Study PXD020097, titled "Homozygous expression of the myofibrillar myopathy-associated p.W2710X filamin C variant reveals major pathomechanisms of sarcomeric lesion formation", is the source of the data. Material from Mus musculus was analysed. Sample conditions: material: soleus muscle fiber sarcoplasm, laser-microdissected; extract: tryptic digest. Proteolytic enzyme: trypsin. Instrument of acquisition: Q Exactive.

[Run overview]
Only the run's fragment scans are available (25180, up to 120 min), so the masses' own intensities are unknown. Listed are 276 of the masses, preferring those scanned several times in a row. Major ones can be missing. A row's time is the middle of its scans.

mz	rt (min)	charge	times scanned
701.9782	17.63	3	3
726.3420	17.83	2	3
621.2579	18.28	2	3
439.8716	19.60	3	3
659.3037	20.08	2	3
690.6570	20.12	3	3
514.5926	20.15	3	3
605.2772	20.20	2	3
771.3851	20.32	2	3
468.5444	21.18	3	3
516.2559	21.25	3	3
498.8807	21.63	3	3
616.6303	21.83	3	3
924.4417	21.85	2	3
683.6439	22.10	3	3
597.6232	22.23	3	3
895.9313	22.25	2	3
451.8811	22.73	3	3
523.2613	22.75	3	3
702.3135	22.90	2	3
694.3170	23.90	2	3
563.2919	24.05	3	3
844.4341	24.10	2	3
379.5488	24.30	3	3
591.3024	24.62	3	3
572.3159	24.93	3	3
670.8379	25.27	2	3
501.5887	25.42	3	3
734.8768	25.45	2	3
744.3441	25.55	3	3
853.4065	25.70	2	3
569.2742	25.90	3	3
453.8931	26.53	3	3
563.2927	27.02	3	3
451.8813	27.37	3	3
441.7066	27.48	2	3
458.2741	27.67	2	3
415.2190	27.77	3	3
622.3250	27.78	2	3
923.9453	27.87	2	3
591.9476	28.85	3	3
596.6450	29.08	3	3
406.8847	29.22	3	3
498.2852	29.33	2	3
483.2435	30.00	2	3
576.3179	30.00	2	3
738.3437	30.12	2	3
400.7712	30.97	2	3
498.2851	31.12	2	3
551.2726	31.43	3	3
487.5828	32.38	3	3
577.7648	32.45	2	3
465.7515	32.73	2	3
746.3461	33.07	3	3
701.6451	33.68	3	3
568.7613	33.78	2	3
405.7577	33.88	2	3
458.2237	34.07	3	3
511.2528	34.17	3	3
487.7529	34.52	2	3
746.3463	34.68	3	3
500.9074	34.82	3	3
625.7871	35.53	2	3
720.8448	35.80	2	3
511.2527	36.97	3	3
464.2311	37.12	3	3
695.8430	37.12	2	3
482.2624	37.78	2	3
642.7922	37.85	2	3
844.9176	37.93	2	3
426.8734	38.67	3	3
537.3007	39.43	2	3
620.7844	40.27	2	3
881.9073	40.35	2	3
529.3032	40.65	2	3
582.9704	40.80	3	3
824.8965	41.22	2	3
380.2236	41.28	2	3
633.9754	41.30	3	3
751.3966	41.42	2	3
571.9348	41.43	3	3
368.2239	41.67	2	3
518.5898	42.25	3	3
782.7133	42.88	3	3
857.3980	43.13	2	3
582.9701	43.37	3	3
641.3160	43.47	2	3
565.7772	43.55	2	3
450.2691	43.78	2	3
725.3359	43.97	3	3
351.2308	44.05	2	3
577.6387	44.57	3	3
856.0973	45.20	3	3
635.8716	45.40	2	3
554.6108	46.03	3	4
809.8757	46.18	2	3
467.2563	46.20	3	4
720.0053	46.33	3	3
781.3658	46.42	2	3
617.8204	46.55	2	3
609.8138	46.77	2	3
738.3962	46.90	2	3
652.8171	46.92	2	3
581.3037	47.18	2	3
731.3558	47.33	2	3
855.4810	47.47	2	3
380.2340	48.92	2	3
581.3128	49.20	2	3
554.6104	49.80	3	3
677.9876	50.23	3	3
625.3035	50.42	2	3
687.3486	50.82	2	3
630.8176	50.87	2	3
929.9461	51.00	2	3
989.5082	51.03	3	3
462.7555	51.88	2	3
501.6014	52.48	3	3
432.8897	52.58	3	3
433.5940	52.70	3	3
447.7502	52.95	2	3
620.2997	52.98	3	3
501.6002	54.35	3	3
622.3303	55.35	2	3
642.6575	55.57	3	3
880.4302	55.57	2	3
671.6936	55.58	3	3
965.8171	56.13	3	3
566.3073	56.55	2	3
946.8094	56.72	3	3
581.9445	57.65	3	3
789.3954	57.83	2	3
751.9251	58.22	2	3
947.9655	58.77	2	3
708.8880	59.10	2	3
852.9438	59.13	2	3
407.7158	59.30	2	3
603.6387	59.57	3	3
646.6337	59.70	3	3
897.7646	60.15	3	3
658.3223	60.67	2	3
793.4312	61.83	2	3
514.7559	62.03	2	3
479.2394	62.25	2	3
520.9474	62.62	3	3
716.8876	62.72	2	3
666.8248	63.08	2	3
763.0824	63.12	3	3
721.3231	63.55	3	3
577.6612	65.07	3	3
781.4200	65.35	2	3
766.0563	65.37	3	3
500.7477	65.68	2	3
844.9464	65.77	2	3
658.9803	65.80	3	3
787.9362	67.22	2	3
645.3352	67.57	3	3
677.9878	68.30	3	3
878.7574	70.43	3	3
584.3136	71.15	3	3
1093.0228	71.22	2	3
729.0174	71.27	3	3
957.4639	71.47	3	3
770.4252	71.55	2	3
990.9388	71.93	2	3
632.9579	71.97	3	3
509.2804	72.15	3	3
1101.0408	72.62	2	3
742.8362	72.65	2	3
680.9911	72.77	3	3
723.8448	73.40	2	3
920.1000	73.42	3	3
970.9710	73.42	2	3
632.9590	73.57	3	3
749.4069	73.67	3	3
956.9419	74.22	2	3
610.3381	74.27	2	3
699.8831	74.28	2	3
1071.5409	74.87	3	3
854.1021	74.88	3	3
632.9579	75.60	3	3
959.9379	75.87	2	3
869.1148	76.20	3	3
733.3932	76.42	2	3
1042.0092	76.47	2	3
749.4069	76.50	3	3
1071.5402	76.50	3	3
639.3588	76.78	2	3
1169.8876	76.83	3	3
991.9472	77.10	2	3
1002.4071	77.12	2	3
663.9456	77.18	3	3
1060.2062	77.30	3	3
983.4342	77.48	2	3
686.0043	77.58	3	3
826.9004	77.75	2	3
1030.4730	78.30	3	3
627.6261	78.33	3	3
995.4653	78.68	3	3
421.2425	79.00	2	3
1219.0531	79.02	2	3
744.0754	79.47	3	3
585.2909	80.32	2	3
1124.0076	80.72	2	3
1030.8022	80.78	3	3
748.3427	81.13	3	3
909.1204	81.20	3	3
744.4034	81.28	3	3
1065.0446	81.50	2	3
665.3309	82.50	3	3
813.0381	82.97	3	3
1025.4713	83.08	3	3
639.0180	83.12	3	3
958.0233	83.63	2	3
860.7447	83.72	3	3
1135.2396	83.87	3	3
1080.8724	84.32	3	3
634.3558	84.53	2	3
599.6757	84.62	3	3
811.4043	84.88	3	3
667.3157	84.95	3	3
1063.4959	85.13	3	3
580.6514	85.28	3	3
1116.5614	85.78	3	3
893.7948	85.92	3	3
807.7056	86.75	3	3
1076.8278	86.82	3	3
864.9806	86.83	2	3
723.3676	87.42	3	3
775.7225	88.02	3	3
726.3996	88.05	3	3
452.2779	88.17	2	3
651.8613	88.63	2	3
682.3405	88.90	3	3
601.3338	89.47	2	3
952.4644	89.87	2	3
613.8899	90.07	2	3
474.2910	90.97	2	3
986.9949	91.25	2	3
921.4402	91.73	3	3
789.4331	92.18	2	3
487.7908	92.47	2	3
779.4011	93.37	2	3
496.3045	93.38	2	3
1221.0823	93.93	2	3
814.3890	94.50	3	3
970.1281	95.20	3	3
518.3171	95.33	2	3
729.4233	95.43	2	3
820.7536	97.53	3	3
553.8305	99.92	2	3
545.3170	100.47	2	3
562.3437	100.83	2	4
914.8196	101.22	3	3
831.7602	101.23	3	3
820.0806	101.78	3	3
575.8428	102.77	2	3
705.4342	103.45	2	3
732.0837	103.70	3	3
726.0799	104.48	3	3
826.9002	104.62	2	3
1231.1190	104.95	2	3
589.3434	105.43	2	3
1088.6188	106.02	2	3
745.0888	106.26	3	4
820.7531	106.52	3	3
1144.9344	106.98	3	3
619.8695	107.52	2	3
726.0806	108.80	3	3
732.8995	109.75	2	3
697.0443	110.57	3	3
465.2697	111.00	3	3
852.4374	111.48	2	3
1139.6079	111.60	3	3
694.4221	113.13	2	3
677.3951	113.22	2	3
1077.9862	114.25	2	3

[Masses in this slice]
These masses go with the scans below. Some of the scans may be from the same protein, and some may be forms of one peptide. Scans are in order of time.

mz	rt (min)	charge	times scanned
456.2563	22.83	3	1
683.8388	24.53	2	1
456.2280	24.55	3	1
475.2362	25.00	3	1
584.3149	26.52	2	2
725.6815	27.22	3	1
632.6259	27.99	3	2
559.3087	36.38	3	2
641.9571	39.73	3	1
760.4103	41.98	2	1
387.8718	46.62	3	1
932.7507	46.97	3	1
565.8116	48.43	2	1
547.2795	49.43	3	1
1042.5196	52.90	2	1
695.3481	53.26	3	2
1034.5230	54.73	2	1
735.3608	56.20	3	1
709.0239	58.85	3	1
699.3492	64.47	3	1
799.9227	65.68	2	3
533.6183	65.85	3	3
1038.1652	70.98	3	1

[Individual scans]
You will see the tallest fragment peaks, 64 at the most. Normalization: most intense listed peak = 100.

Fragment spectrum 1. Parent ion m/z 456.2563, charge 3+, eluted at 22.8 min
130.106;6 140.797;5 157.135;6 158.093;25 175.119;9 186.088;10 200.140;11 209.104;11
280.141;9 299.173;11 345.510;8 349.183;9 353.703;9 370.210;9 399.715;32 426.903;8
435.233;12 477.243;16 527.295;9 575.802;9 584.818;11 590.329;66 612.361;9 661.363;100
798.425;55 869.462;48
Match: AKNALAHALQSSR (0.99)
From: Myosin-2 (Myh2, G3UW82) (or a close relative)
Identified fragments:
y1-NH3: 158.09
y1: 175.12
internal-NA: 186.09
b2: 200.14
internal-AH: 209.10
internal-AHA: 280.14
internal-NAL: 299.17
y3: 349.18
b7++: 353.70
internal-NALA: 370.21
y7++: 399.72
y8++: 435.23
y4: 477.24
y10++: 527.30
y11-NH3++: 575.80
y5: 590.33
y6: 661.36
y7: 798.43
y8: 869.46

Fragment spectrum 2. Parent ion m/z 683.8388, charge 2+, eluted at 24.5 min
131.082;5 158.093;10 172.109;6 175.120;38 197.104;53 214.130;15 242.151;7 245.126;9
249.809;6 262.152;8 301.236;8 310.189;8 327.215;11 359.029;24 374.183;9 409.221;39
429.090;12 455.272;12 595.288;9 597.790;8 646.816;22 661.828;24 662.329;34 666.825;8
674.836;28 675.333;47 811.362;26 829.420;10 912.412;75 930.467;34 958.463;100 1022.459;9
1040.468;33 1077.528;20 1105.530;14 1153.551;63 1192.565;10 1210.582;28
Match: GRLQTESGEFSR (0.99)
From: Myosin-2 (Myh2, G3UW82)
Identified fragments:
y1-NH3: 158.09
y1: 175.12
b2-NH3: 197.10
b2: 214.13
internal-LQ: 242.15
y2-NH3: 245.13
y2: 262.15
b3-NH3: 310.19
b3: 327.22
y3: 409.22
b4: 455.27
y5: 595.29
y11-NH3++: 646.82
precursor-H2O++: 674.84
precursor-NH3++: 675.33
y7: 811.36
b8: 829.42
y8: 912.41
a9: 930.47
b9: 958.46
y9-H2O: 1022.46
y9: 1040.47
b10: 1105.53
y10: 1153.55
b11: 1192.57

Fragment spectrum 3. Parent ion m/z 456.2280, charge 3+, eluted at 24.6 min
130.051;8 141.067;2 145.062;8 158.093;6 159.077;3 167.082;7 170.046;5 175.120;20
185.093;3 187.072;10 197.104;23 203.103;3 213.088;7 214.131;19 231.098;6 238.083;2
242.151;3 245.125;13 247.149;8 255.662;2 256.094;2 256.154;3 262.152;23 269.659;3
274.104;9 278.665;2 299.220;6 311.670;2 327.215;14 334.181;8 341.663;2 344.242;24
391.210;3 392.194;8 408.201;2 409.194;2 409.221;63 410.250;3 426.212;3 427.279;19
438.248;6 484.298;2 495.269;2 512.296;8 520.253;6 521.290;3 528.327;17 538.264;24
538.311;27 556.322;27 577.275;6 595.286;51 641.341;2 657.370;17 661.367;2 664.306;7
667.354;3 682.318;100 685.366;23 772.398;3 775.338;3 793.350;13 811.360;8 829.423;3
Same neutral mass as scan 2, in a different charge state and at about the same time. Shared peaks include that scan's b2, b3, b8, y1, y2, y3, y5 and y7.
Match: GRLQTESGEFSR (0.99)
From: Myosin-2 (Myh2, G3UW82)
Identified fragments:
internal-SG: 145.06
y1-NH3: 158.09
internal-GE-CO: 159.08
y1: 175.12
internal-GE: 187.07
b2-NH3: 197.10
internal-TE-CO: 203.10
internal-TE-H2O: 213.09
b2: 214.13
internal-TE: 231.10
internal-LQ: 242.15
y2-NH3: 245.13
internal-ESG-H2O: 256.09
y2: 262.15
b5-H2O++: 269.66
internal-ESG: 274.10
b5++: 278.67
a3: 299.22
b3: 327.22
b6-H2O++: 334.18
y6++: 341.66
y3-H2O: 391.21
y3-NH3: 392.19
y3: 409.22
b4-NH3: 438.25
y4-H2O: 520.25
a5: 528.33
y4: 538.26
b5-H2O: 538.31
b5: 556.32
y10++: 577.28
y5: 595.29
a6: 657.37
y6-H2O: 664.31
b6-H2O: 667.35
y6: 682.32
b6: 685.37
b7: 772.40
y7-H2O: 793.35
y7: 811.36
b8: 829.42

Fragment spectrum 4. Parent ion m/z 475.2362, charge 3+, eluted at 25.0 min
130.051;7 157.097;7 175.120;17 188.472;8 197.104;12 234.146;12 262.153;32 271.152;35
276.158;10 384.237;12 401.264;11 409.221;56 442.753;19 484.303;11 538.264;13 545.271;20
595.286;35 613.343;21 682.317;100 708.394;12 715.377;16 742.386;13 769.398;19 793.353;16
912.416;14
Compared with scan 2, the neutral mass is about 57.02 Da heavier. Recurring here: that scan's y1, y2, y3, y5 and y8. Shifted by that mass: scan 2's b2 to 271.15, b3 to 384.24.
Match: (+57.02)-GRLQTESGEFSR (0.75)
From: Myosin-2 (Myh2, G3UW82), if the peptide is right
Identified fragments:
y1: 175.12
y2: 262.15
b2: 271.15
b3: 384.24
y3: 409.22
y4: 538.26
y5: 595.29
b5: 613.34
y6: 682.32
b6: 742.39
y7-H2O: 793.35
y8: 912.42

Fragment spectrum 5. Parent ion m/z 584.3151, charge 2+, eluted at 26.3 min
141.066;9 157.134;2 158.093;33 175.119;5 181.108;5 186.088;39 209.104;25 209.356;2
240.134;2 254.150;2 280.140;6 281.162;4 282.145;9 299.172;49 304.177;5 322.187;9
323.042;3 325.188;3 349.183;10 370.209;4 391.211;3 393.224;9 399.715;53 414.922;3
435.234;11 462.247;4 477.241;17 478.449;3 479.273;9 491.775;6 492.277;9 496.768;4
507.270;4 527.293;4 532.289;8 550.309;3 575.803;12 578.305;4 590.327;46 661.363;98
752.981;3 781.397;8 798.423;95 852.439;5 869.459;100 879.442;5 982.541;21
Relative to scan 1, the neutral mass is about 199.13 Da lighter. Recurring here: that scan's y4, y5, y6, y7, y7++, y8, y8++ and y10++.
Match: NALAHALQSSR (0.99)
From: Myosin-2 (Myh2, G3UW82) (or a close relative)
Identified fragments:
a2: 158.09
y1: 175.12
internal-AH-CO: 181.11
b2: 186.09
internal-AH: 209.10
internal-AHA: 280.14
b3-H2O: 281.16
b3-NH3: 282.15
b3: 299.17
internal-LAH: 322.19
y3: 349.18
b4: 370.21
internal-ALAH: 393.22
y7++: 399.72
y8++: 435.23
y4: 477.24
a5: 479.27
y9++: 491.78
b5: 507.27
y10++: 527.29
a6: 550.31
precursor-NH3++: 575.80
b6: 578.31
y5: 590.33
y6: 661.36
y7-NH3: 781.40
y7: 798.42
y8-NH3: 852.44
y8: 869.46
y9: 982.54

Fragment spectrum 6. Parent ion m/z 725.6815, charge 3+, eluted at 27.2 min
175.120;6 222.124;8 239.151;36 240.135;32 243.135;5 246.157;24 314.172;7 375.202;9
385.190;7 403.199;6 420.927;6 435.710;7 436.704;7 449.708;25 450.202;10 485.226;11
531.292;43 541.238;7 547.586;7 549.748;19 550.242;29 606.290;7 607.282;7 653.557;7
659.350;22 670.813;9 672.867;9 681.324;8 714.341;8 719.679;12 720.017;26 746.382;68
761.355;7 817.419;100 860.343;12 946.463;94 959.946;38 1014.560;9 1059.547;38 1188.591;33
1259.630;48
Match: QKYEETHAELEASQK(+27.99)EAR (0.90)
From: Myosin-2 (Myh2, G3UW82)
Identified fragments:
y1: 175.12
b2-H2O: 239.15
b2-NH3: 240.14
internal-EL: 243.14
y2: 246.16
internal-AEL: 314.17
y3: 375.20
b3-NH3: 403.20
b7-H2O++: 449.71
b7-NH3++: 450.20
b8-H2O++: 485.23
y4: 531.29
b9-H2O++: 549.75
b9-NH3++: 550.24
b10-H2O++: 606.29
y5: 659.35
b11-H2O++: 670.81
precursor-H2O+++: 719.68
precursor-H2O+++ 13C: 720.02
y6: 746.38
b6-H2O: 761.36
y7: 817.42
y8: 946.46
y16++: 959.95
y9: 1059.55
y10: 1188.59
y11: 1259.63

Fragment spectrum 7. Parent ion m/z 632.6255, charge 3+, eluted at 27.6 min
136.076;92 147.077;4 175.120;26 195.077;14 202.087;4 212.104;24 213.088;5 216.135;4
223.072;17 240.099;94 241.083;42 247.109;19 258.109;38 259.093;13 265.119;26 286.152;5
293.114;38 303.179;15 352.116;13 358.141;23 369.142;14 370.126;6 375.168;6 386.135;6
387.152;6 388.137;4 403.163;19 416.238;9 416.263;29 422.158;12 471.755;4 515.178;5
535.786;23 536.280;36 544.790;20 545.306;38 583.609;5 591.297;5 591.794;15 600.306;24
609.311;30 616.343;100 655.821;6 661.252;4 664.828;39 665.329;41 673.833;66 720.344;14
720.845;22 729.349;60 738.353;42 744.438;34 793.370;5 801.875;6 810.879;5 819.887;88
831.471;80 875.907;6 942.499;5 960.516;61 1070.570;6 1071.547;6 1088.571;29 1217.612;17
Match: EQYEEEQESKAELQR (0.99)
From: Myosin-2 (Myh2, G3UW82)
Identified fragments:
imm. Y: 136.08
y1: 175.12
internal-SK: 216.14
b2-H2O: 240.10
b2-NH3: 241.08
b2: 258.11
internal-EE: 259.09
internal-YE-CO: 265.12
y2-NH3: 286.15
internal-YE: 293.11
y2: 303.18
internal-EEQ-H2O: 369.14
internal-EEE-H2O: 370.13
internal-EEQ: 387.15
internal-EEE: 388.14
b3-H2O: 403.16
y7++: 416.24
y3: 416.26
internal-YEE: 422.16
y8-H2O++: 471.76
y9-H2O++: 535.79
y9-NH3++: 536.28
y9++: 544.79
y4: 545.31
y10-H2O++: 600.31
y10++: 609.31
y5: 616.34
b5-H2O: 661.25
y11-H2O++: 664.83
y11-H2O++ 13C: 665.33
y11++: 673.83
y12-H2O++: 729.35
y12++: 738.35
y6: 744.44
y13-H2O++: 810.88
y13++: 819.89
y7: 831.47
y8-H2O: 942.50
y8: 960.52
y9-H2O: 1070.57
y9-NH3: 1071.55
y9: 1088.57
y10: 1217.61

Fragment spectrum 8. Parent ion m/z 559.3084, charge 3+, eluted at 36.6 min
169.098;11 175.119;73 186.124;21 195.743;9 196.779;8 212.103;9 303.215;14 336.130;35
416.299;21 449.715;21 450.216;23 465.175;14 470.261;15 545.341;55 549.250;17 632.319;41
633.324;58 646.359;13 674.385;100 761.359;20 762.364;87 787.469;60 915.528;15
Match: GKQAFTQQIEELKR (0.99)
From: Myosin-2 (Myh2, G3UW82) (or a close relative)
Identified fragments:
b2-NH3: 169.10
y1: 175.12
b2: 186.12
y2: 303.22
y3: 416.30
y4: 545.34
y10++: 646.36
y5: 674.39
y6: 787.47
y7: 915.53

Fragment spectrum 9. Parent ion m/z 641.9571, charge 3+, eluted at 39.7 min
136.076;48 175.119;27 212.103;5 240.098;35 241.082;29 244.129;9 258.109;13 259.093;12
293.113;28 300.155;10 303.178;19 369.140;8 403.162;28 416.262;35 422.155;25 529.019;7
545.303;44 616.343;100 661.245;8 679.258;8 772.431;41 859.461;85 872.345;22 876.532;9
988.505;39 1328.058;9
Against scan 7, the neutral mass is about 27.99 Da heavier. Shared peaks include that scan's b2, y1, y2, y3, y4 and y5. Moved by the same mass: that scan's y6 to 772.43, y7 to 859.46, y8 to 988.51.
Match: EQYEEEQESK(+27.99)AELQR (0.90)
From: Myosin-2 (Myh2, G3UW82)
Identified fragments:
imm. Y: 136.08
y1: 175.12
b2-H2O: 240.10
b2-NH3: 241.08
internal-SK(+27.99): 244.13
b2: 258.11
internal-EE: 259.09
internal-YE: 293.11
y2: 303.18
b3-H2O: 403.16
y3: 416.26
internal-YEE: 422.16
y4: 545.30
y5: 616.34
b5-H2O: 661.25
b5: 679.26
y6: 772.43
y7: 859.46
y8: 988.51

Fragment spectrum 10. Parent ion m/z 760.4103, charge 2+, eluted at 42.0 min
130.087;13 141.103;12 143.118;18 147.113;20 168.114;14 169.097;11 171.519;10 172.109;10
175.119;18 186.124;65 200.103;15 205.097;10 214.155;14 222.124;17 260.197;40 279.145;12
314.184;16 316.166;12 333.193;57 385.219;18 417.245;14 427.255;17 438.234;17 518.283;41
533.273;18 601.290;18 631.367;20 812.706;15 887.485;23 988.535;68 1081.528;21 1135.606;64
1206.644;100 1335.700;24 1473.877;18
Compared with scan 8, the neutral mass is about 156.10 Da lighter. The peaks in common include scan 8's b2. Moved by the same mass: that scan's y2 to 147.11 (y1 here), y3 to 260.20 (y2 here), y5 to 518.28 (y4 here), y6 to 631.37 (y5 here).
Match: GKQAFTQQIEELK (0.99)
From: Myosin-2 (Myh2, G3UW82) (or a close relative)
Identified fragments:
y1-NH3: 130.09
y1: 147.11
b2-H2O: 168.11
b2-NH3: 169.10
internal-QA-CO: 172.11
b2: 186.12
internal-QA: 200.10
y2: 260.20
b3: 314.18
b4: 385.22
y4: 518.28
y5: 631.37
y7: 887.49
y8: 988.54
y9: 1135.61
y10: 1206.64

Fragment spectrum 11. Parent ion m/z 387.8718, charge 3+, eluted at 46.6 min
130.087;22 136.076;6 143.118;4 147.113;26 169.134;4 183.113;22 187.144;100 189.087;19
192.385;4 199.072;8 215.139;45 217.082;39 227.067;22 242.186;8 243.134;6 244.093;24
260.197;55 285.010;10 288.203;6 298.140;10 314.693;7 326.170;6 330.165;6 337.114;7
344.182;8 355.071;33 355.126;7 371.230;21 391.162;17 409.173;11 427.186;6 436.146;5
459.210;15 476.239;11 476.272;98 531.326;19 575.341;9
Match: TLEDQVSELK (0.99)
From: Myosin-2 (Myh2, G3UW82) (or a close relative)
Identified fragments:
y1-NH3: 130.09
y1: 147.11
a2: 187.14
internal-SE-CO: 189.09
internal-SE-H2O: 199.07
b2: 215.14
internal-SE: 217.08
y2-H2O: 242.19
internal-LE: 243.13
internal-DQ: 244.09
y2: 260.20
b3-H2O: 326.17
internal-SEL: 330.17
b3: 344.18
y3-H2O: 371.23
b4: 459.21
y4: 476.27
y5: 575.34

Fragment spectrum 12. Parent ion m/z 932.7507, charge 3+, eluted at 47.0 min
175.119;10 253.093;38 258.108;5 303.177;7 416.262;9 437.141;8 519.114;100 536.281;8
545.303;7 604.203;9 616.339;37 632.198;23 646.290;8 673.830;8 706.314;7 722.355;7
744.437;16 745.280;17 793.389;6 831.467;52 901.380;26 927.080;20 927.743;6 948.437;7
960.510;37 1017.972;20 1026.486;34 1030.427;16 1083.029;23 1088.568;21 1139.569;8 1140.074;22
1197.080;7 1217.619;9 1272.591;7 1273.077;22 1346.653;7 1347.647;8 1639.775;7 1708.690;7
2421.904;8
Against scan 7, the neutral mass is about 900.38 Da heavier. Shared peaks include that scan's y4, y5, y6, y7, y8, y9, y10 and y11++.
Match: HDC(+47.98)DLLREQYEEEQESKAELQR (0.90)
From: Myosin-2 (Myh2, G3UW82)
Identified fragments:
y1: 175.12
b2: 253.09
internal-EQ: 258.11
y2: 303.18
y3: 416.26
b4: 519.11
y9-NH3++: 536.28
y4: 545.30
a5: 604.20
y5: 616.34
b5: 632.20
y11++: 673.83
y6: 744.44
b6: 745.28
y7: 831.47
b7: 901.38
precursor-NH3+++: 927.08
y15++: 948.44
y8: 960.51
y16-NH3++: 1017.97
y16++: 1026.49
b8: 1030.43
y17++: 1083.03
y9: 1088.57
y18++: 1139.57
y18++ 13C: 1140.07
y19++: 1197.08
y10: 1217.62
y11: 1346.65
y11 13C: 1347.65
b13: 1708.69

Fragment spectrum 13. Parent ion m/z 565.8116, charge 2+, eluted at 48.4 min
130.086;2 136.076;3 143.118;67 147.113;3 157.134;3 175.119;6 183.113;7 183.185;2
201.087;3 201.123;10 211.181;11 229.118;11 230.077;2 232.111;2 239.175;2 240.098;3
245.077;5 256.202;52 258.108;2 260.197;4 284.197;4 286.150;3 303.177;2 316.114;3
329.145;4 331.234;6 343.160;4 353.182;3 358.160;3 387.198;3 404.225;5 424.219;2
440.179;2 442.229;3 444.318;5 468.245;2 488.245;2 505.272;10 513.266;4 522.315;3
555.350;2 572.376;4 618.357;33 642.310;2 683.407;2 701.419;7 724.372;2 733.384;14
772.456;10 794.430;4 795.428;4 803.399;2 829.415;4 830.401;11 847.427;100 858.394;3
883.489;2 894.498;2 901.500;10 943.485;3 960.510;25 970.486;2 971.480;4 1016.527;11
Match: (+57.02)-LINDLTTQR (0.85)
From: Myosin-2 (Myh2, G3UW82)
Identified fragments:
a1: 143.12
y1: 175.12
internal-DL-CO: 201.12
internal-DL: 229.12
internal-ND: 230.08
a2: 256.20
b2: 284.20
y2-NH3: 286.15
y2: 303.18
internal-IND: 343.16
y3-NH3: 387.20
y3: 404.23
y7++: 424.22
y4-NH3: 488.25
y4: 505.27
b4: 513.27
y5: 618.36
y6: 733.38
y7-H2O: 829.42
y7-NH3: 830.40
y7: 847.43
y8-NH3: 943.49
y8: 960.51

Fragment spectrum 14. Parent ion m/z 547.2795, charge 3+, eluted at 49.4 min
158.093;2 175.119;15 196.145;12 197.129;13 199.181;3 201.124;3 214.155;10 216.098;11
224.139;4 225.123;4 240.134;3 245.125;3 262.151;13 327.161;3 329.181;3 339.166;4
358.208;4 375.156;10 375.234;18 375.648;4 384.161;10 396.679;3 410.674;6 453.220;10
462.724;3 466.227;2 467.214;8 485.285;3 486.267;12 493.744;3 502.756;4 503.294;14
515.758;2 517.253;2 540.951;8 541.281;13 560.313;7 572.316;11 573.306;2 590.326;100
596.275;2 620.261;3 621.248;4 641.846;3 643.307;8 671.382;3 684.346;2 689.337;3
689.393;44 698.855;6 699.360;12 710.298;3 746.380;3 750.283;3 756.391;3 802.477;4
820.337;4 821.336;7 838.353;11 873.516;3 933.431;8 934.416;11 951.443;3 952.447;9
Match: QLDEKEALVSQLSR with an aluminium ion in place of three protons (+23.958 Da); the site is not settled (0.90)
From: Myosin-2 (Myh2, G3UW82)
Identified fragments:
y1-NH3: 158.09
y1: 175.12
internal-LS: 201.12
a2: 214.16
internal-SQ: 216.10
b2-H2O: 224.14
b2-NH3: 225.12
y2-NH3: 245.13
y2: 262.15
internal-KEA: 329.18
y3-NH3: 358.21
b6-H2O++: 375.16
y3: 375.23
b6-NH3++: 375.65
b6++: 384.16
b7-H2O++: 410.67
b8-H2O++: 467.21
y4-H2O: 485.29
y4-NH3: 486.27
y4: 503.29
precursor-H2O+++: 541.28
y5-H2O: 572.32
y5: 590.33
b5-H2O: 620.26
b5-NH3: 621.25
y6-H2O: 671.38
y6: 689.39
b6-NH3: 750.28
y13++: 756.39
y7: 802.48
b7-H2O: 820.34
b7: 838.35
y8: 873.52
b8-H2O: 933.43
b8-NH3: 934.42
b8: 951.44

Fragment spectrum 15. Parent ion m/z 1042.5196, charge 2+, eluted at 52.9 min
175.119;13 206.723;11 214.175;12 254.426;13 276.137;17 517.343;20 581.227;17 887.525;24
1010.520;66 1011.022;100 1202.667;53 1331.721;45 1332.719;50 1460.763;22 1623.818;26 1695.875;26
Match: M(+15.99)KNAYEESLDQLETLKR (0.99)
From: Myosin-2 (Myh2, G3UW82)
Identified fragments:
y1: 175.12
b2: 276.14
y4: 517.34
y7: 887.53
precursor-CH4SO++: 1010.52
precursor-CH4SO++ 13C: 1011.02
y10: 1202.67
y11: 1331.72
y11 13C: 1332.72
y12: 1460.76
y13: 1623.82

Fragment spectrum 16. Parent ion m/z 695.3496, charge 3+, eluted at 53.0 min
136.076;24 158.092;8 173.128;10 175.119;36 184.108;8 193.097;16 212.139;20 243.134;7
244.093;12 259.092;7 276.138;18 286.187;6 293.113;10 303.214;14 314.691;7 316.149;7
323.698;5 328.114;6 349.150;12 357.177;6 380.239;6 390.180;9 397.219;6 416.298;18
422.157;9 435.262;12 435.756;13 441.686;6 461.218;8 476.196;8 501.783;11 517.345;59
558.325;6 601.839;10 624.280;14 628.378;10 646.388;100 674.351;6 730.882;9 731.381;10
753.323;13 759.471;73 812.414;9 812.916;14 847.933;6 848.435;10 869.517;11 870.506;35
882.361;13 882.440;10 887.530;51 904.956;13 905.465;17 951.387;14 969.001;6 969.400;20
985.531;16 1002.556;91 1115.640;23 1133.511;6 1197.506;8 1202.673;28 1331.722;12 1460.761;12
Same neutral mass as scan 15, in a different charge state and at about the same time. Recurring here: that scan's b2, y1, y4, y7, y10, y11 and y12.
Match: M(+15.99)KNAYEESLDQLETLKR (0.99)
From: Myosin-2 (Myh2, G3UW82)
Identified fragments:
imm. Y: 136.08
y1-NH3: 158.09
y1: 175.12
b2-CH4SO: 212.14
internal-LE: 243.13
internal-DQ: 244.09
internal-EE: 259.09
b2: 276.14
y2-NH3: 286.19
internal-YE: 293.11
y2: 303.21
y5-H2O++: 314.69
internal-SLD: 316.15
y5++: 323.70
internal-NAY: 349.15
internal-LDQ: 357.18
y6++: 380.24
b3: 390.18
b4-CH4SO: 397.22
y3: 416.30
internal-YEE: 422.16
y7-H2O++: 435.26
y7-NH3++: 435.76
b7++: 441.69
b4: 461.22
b8-H2O++: 476.20
y8++: 501.78
y4: 517.35
y9++: 558.33
y10++: 601.84
b5: 624.28
y5-H2O: 628.38
y5: 646.39
y12++: 730.88
y12++ 13C: 731.38
b6: 753.32
y6: 759.47
y13++: 812.41
y13++ 13C: 812.92
y14++: 847.93
y14++ 13C: 848.44
y7-H2O: 869.52
y7-NH3: 870.51
b7: 882.36
y7: 887.53
y15++: 904.96
y15++ 13C: 905.47
b8-H2O: 951.39
y16++: 969.00
b8: 969.40
y8-NH3: 985.53
y8: 1002.56
y9: 1115.64
b10-CH4SO: 1133.51
b10: 1197.51
y10: 1202.67
y11: 1331.72
y12: 1460.76

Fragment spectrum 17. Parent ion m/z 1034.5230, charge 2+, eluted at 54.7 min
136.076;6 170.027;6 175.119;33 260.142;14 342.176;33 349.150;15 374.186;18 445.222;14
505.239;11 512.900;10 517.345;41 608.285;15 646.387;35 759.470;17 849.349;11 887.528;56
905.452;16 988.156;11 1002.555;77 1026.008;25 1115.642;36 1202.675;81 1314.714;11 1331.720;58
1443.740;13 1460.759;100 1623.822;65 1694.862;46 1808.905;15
Relative to scan 15, the neutral mass is about 15.99 Da lighter. The peaks in common include that scan's y1, y4, y7, y10, y11, y12 and y13. Moved by the same mass: that scan's b2 to 260.14.
Match: MKNAYEESLDQLETLKR (0.99)
From: Myosin-2 (Myh2, G3UW82)
Identified fragments:
imm. Y: 136.08
y1: 175.12
b2: 260.14
internal-NAY: 349.15
b3: 374.19
b4: 445.22
y4: 517.35
b5: 608.29
y5: 646.39
y6: 759.47
b7-NH3: 849.35
y7: 887.53
y8: 1002.56
precursor-NH3++: 1026.01
y9: 1115.64
y10: 1202.68
y11: 1331.72
y12-NH3: 1443.74
y12: 1460.76
y13: 1623.82
y14: 1694.86
y15: 1808.91

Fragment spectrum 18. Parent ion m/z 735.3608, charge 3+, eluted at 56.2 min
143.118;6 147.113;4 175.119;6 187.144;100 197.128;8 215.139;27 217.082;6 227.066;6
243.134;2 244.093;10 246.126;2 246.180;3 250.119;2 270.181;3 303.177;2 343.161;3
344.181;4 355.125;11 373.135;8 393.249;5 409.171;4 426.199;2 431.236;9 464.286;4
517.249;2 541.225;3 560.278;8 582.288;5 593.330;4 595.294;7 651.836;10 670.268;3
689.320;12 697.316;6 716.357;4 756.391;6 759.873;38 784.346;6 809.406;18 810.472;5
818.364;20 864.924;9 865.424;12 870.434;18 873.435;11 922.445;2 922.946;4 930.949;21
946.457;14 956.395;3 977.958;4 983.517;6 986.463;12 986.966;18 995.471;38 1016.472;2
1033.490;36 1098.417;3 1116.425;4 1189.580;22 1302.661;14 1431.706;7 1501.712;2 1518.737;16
Compared with scan 11, this peptide measures about 1042.47 Da heavier. The peaks in common include that scan's b2 and b3. Moved by the same mass: scan 11's y1 to 1189.58 (y9 here), y2 to 1302.66 (y10 here), y4 to 1518.74 (y12 here).
Match: TLEDQVSELK(+27.99)SKEEEQQR (0.90)
From: Myosin-2 (Myh2, G3UW82) (or a close relative)
Identified fragments:
y1: 175.12
a2: 187.14
b2-H2O: 197.13
b2: 215.14
internal-SE: 217.08
internal-LE: 243.13
internal-DQ: 244.09
internal-LK(+27.99): 270.18
y2: 303.18
internal-DQV: 343.16
b3: 344.18
internal-EDQ-H2O: 355.13
internal-EDQ: 373.14
y3: 431.24
y8++: 517.25
y4: 560.28
y9++: 595.29
y10++: 651.84
y5: 689.32
y11++: 716.36
y12++: 759.87
y13++: 809.41
y6: 818.36
y14-NH3++: 864.92
y14-NH3++ 13C: 865.42
y14++: 873.44
y15-NH3++: 922.45
y15-NH3++ 13C: 922.95
y15++: 930.95
y7: 946.46
y16-H2O++: 986.46
y16-NH3++: 986.97
y16++: 995.47
y8-NH3: 1016.47
y8: 1033.49
y9: 1189.58
y10: 1302.66
y11: 1431.71
y12-NH3: 1501.71
y12: 1518.74

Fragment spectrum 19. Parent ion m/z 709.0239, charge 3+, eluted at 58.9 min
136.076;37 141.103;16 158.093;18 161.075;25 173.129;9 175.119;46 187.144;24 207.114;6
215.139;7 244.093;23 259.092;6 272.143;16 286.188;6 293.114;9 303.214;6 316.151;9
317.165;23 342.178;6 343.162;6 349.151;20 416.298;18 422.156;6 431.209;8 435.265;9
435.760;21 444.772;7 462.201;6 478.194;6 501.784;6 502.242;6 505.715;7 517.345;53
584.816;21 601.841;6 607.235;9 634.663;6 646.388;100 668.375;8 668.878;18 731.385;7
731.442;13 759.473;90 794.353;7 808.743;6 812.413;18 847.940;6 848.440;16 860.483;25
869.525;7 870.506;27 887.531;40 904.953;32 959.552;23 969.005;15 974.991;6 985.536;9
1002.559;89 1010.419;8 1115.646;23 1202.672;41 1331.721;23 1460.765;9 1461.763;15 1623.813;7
Compared with scan 17, this peptide measures about 57.02 Da heavier. Recurring here: that scan's y6, y7, y8, y9, y10, y11, y12 and y13. Moved by the same mass: that scan's b2 to 317.17, b3 to 431.21, b4 to 502.24.
Match: (+57.02)-MKNAYEESLDQLETLKR (0.85)
From: Myosin-2 (Myh2, G3UW82)
Identified fragments:
imm. Y: 136.08
y1-NH3: 158.09
a1: 161.08
y1: 175.12
internal-TL-CO: 187.14
internal-TL: 215.14
internal-DQ: 244.09
internal-EE: 259.09
y2-NH3: 286.19
internal-YE: 293.11
y2: 303.21
internal-SLD: 316.15
b2: 317.17
internal-NAY: 349.15
y3: 416.30
internal-YEE: 422.16
b3: 431.21
y7-H2O++: 435.27
y7-NH3++: 435.76
b7++: 462.20
internal-NAYE: 478.19
y8++: 501.78
b4: 502.24
b8++: 505.72
y4: 517.35
y10++: 601.84
y5: 646.39
y6: 759.47
b6: 794.35
y13++: 812.41
y14++: 847.94
y7-H2O: 869.53
y7-NH3: 870.51
y7: 887.53
y15++: 904.95
y16++: 969.01
y8-NH3: 985.54
y8: 1002.56
b8: 1010.42
y9: 1115.65
y10: 1202.67
y11: 1331.72
y12: 1460.77
y12 13C: 1461.76
y13: 1623.81

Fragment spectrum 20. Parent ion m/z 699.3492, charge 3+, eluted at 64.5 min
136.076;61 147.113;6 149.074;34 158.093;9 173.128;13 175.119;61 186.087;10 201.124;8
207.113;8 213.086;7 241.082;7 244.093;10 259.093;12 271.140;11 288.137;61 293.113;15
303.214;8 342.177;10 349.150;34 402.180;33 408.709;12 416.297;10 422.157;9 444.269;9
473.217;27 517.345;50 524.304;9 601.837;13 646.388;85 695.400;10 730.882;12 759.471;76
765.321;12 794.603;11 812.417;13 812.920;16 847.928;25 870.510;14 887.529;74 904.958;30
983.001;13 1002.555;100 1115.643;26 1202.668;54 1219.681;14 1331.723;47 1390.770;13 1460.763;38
Against scan 17, the neutral mass is about 27.99 Da heavier. The peaks in common include that scan's y5, y6, y7, y8, y9, y10, y11 and y12. Shifted by that mass: that scan's b2 to 288.14, b3 to 402.18, b4 to 473.22.
Match: MK(+27.99)NAYEESLDQLETLKR (0.85); or (+27.99)-MKNAYEESLDQLETLKR (0.05)
The doubt is over which residue is modified.
From: Myosin-2 (Myh2, G3UW82)
Identified fragments for the leading candidate:
imm. Y: 136.08
y1-NH3: 158.09
internal-SL-CO: 173.13
y1: 175.12
internal-NA: 186.09
internal-SL: 201.12
internal-EE-H2O: 241.08
internal-DQ: 244.09
internal-EE: 259.09
internal-K(+27.99)N: 271.14
b2: 288.14
internal-YE: 293.11
y2: 303.21
internal-K(+27.99)NA: 342.18
internal-NAY: 349.15
b3: 402.18
y3: 416.30
internal-YEE: 422.16
y7++: 444.27
b4: 473.22
y4: 517.35
y10++: 601.84
y5: 646.39
y12++: 730.88
y6: 759.47
b6: 765.32
y13++: 812.42
y13++ 13C: 812.92
y14++: 847.93
y7-NH3: 870.51
y7: 887.53
y15++: 904.96
y16++: 983.00
y8: 1002.56
y9: 1115.64
y10: 1202.67
y11: 1331.72
y12: 1460.76

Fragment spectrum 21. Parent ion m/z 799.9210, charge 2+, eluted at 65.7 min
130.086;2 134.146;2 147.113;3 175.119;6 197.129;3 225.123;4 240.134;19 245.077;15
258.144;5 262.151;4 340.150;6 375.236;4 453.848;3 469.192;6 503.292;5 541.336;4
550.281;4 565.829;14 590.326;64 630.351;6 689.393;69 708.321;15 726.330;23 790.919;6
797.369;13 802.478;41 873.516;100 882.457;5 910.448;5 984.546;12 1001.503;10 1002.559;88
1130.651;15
Relative to scan 14, the neutral mass is about 40.99 Da lighter. Recurring here: that scan's y1, y2, y3, y4, y5, y6, y7 and y8. Moved by the same mass: scan 14's b7 to 797.37, b8 to 910.45.
Match: (-17.03)-QLDEKEALVSQLSR (0.99)
From: Myosin-2 (Myh2, G3UW82)
Identified fragments:
y1: 175.12
a2: 197.13
b2: 225.12
internal-EK-H2O: 240.13
internal-DE: 245.08
internal-EK: 258.14
y2: 262.15
b3: 340.15
y3: 375.24
b4: 469.19
y4: 503.29
y10++: 565.83
y5: 590.33
y11++: 630.35
y6: 689.39
b6-H2O: 708.32
b6: 726.33
precursor-H2O++: 790.92
b7: 797.37
y7: 802.48
y8: 873.52
a8: 882.46
b8: 910.45
y9-H2O: 984.55
y9: 1002.56
y10: 1130.65

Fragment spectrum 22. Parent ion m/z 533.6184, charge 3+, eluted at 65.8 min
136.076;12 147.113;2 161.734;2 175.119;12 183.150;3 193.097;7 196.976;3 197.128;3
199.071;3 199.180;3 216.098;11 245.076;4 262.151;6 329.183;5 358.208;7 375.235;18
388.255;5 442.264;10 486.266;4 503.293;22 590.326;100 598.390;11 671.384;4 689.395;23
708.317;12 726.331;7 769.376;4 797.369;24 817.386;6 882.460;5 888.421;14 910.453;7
The same neutral mass as scan 21, in a different charge state and at about the same time. Recurring here: that scan's b7, b8, y1, y2, y3, y4, y5 and y6.
Match: (-17.03)-QLDEKEALVSQLSR (0.99)
From: Myosin-2 (Myh2, G3UW82)
Identified fragments:
y1: 175.12
a2: 197.13
internal-SQ: 216.10
internal-DE: 245.08
y2: 262.15
internal-KEA: 329.18
y3-NH3: 358.21
y3: 375.24
internal-KEAL: 442.26
y4-NH3: 486.27
y4: 503.29
y5: 590.33
y6-H2O: 671.38
y6: 689.40
b6-H2O: 708.32
b6: 726.33
a7: 769.38
b7: 797.37
a8: 882.46
b8: 910.45
Another precursor seems to contribute: GYDLRPDAIPIVAAK, 3+, precursor 533.63. Ions: y1 147.11, y4 388.26, y6 598.39, b7 817.39, b8 888.42

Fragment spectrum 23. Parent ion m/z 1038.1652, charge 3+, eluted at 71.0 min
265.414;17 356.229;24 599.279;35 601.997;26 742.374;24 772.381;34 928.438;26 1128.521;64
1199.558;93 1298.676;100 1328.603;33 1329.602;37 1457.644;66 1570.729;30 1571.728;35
Match: KQVEQEKC(+57.02)ELQAALEEAEASLEHEEGK (0.45); or KQVEQEKC(+57.02)EIQAALEEAEASLEHEEGK (0.45)
The I/L forms fit the peaks equally well.
From: Myosin-2 (Myh2, G3UW82) (or a close relative)
Identified fragments for the leading candidate:
b3: 356.23
y5: 599.28
b6: 742.37
y8: 928.44
y10: 1128.52
y11: 1199.56
y12: 1328.60
y12 13C: 1329.60
y13: 1457.64
y14: 1570.73
y14 13C: 1571.73

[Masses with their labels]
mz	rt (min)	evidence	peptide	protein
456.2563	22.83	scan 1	AKNALAHALQSSR	Myh2 (or a close relative)
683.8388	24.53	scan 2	GRLQTESGEFSR	Myh2
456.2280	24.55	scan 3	GRLQTESGEFSR	Myh2
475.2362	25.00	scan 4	(+57.02)-GRLQTESGEFSR (uncertain)	Myh2, if the peptide is right
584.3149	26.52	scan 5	NALAHALQSSR	Myh2 (or a close relative)
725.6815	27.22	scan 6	QKYEETHAELEASQK(+27.99)EAR	Myh2
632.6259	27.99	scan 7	EQYEEEQESKAELQR	Myh2
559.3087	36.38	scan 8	GKQAFTQQIEELKR	Myh2 (or a close relative)
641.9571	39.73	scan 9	EQYEEEQESK(+27.99)AELQR	Myh2
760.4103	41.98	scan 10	GKQAFTQQIEELK	Myh2 (or a close relative)
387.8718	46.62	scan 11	TLEDQVSELK	Myh2 (or a close relative)
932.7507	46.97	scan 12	HDC(+47.98)DLLREQYEEEQESKAELQR	Myh2
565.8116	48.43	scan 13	(+57.02)-LINDLTTQR	Myh2
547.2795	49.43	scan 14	QLDEKEALVSQLSR with an aluminium ion in place of three protons (+23.958 Da); the site is not settled	Myh2
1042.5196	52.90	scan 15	M(+15.99)KNAYEESLDQLETLKR	Myh2
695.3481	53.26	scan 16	M(+15.99)KNAYEESLDQLETLKR	Myh2
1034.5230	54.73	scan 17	MKNAYEESLDQLETLKR	Myh2
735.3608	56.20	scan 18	TLEDQVSELK(+27.99)SKEEEQQR	Myh2 (or a close relative)
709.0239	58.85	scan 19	(+57.02)-MKNAYEESLDQLETLKR	Myh2
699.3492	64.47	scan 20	MK(+27.99)NAYEESLDQLETLKR (site uncertain)	Myh2
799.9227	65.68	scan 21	(-17.03)-QLDEKEALVSQLSR	Myh2
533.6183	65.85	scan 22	(-17.03)-QLDEKEALVSQLSR	Myh2
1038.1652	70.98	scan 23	KQVEQEKC(+57.02)ELQAALEEAEASLEHEEGK (I or L uncertain)	Myh2 (or a close relative)

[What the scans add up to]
- Scans 1, 2, 3, 5, 6, 7, 8, 9, 10, 11, 12, 13, 14, 15, 16, 17, 18, 19, 20, 21, 22 and 23: 14 peptides of Myosin-2 (Myh2, G3UW82). These scans cover residues 1258-1324, 1332-1366, 1465-1482, 1491-1507 and 1538-1564 of its 1942 residues. 7 of the peptides could also come from a close relative. Scan 4 may belong here too.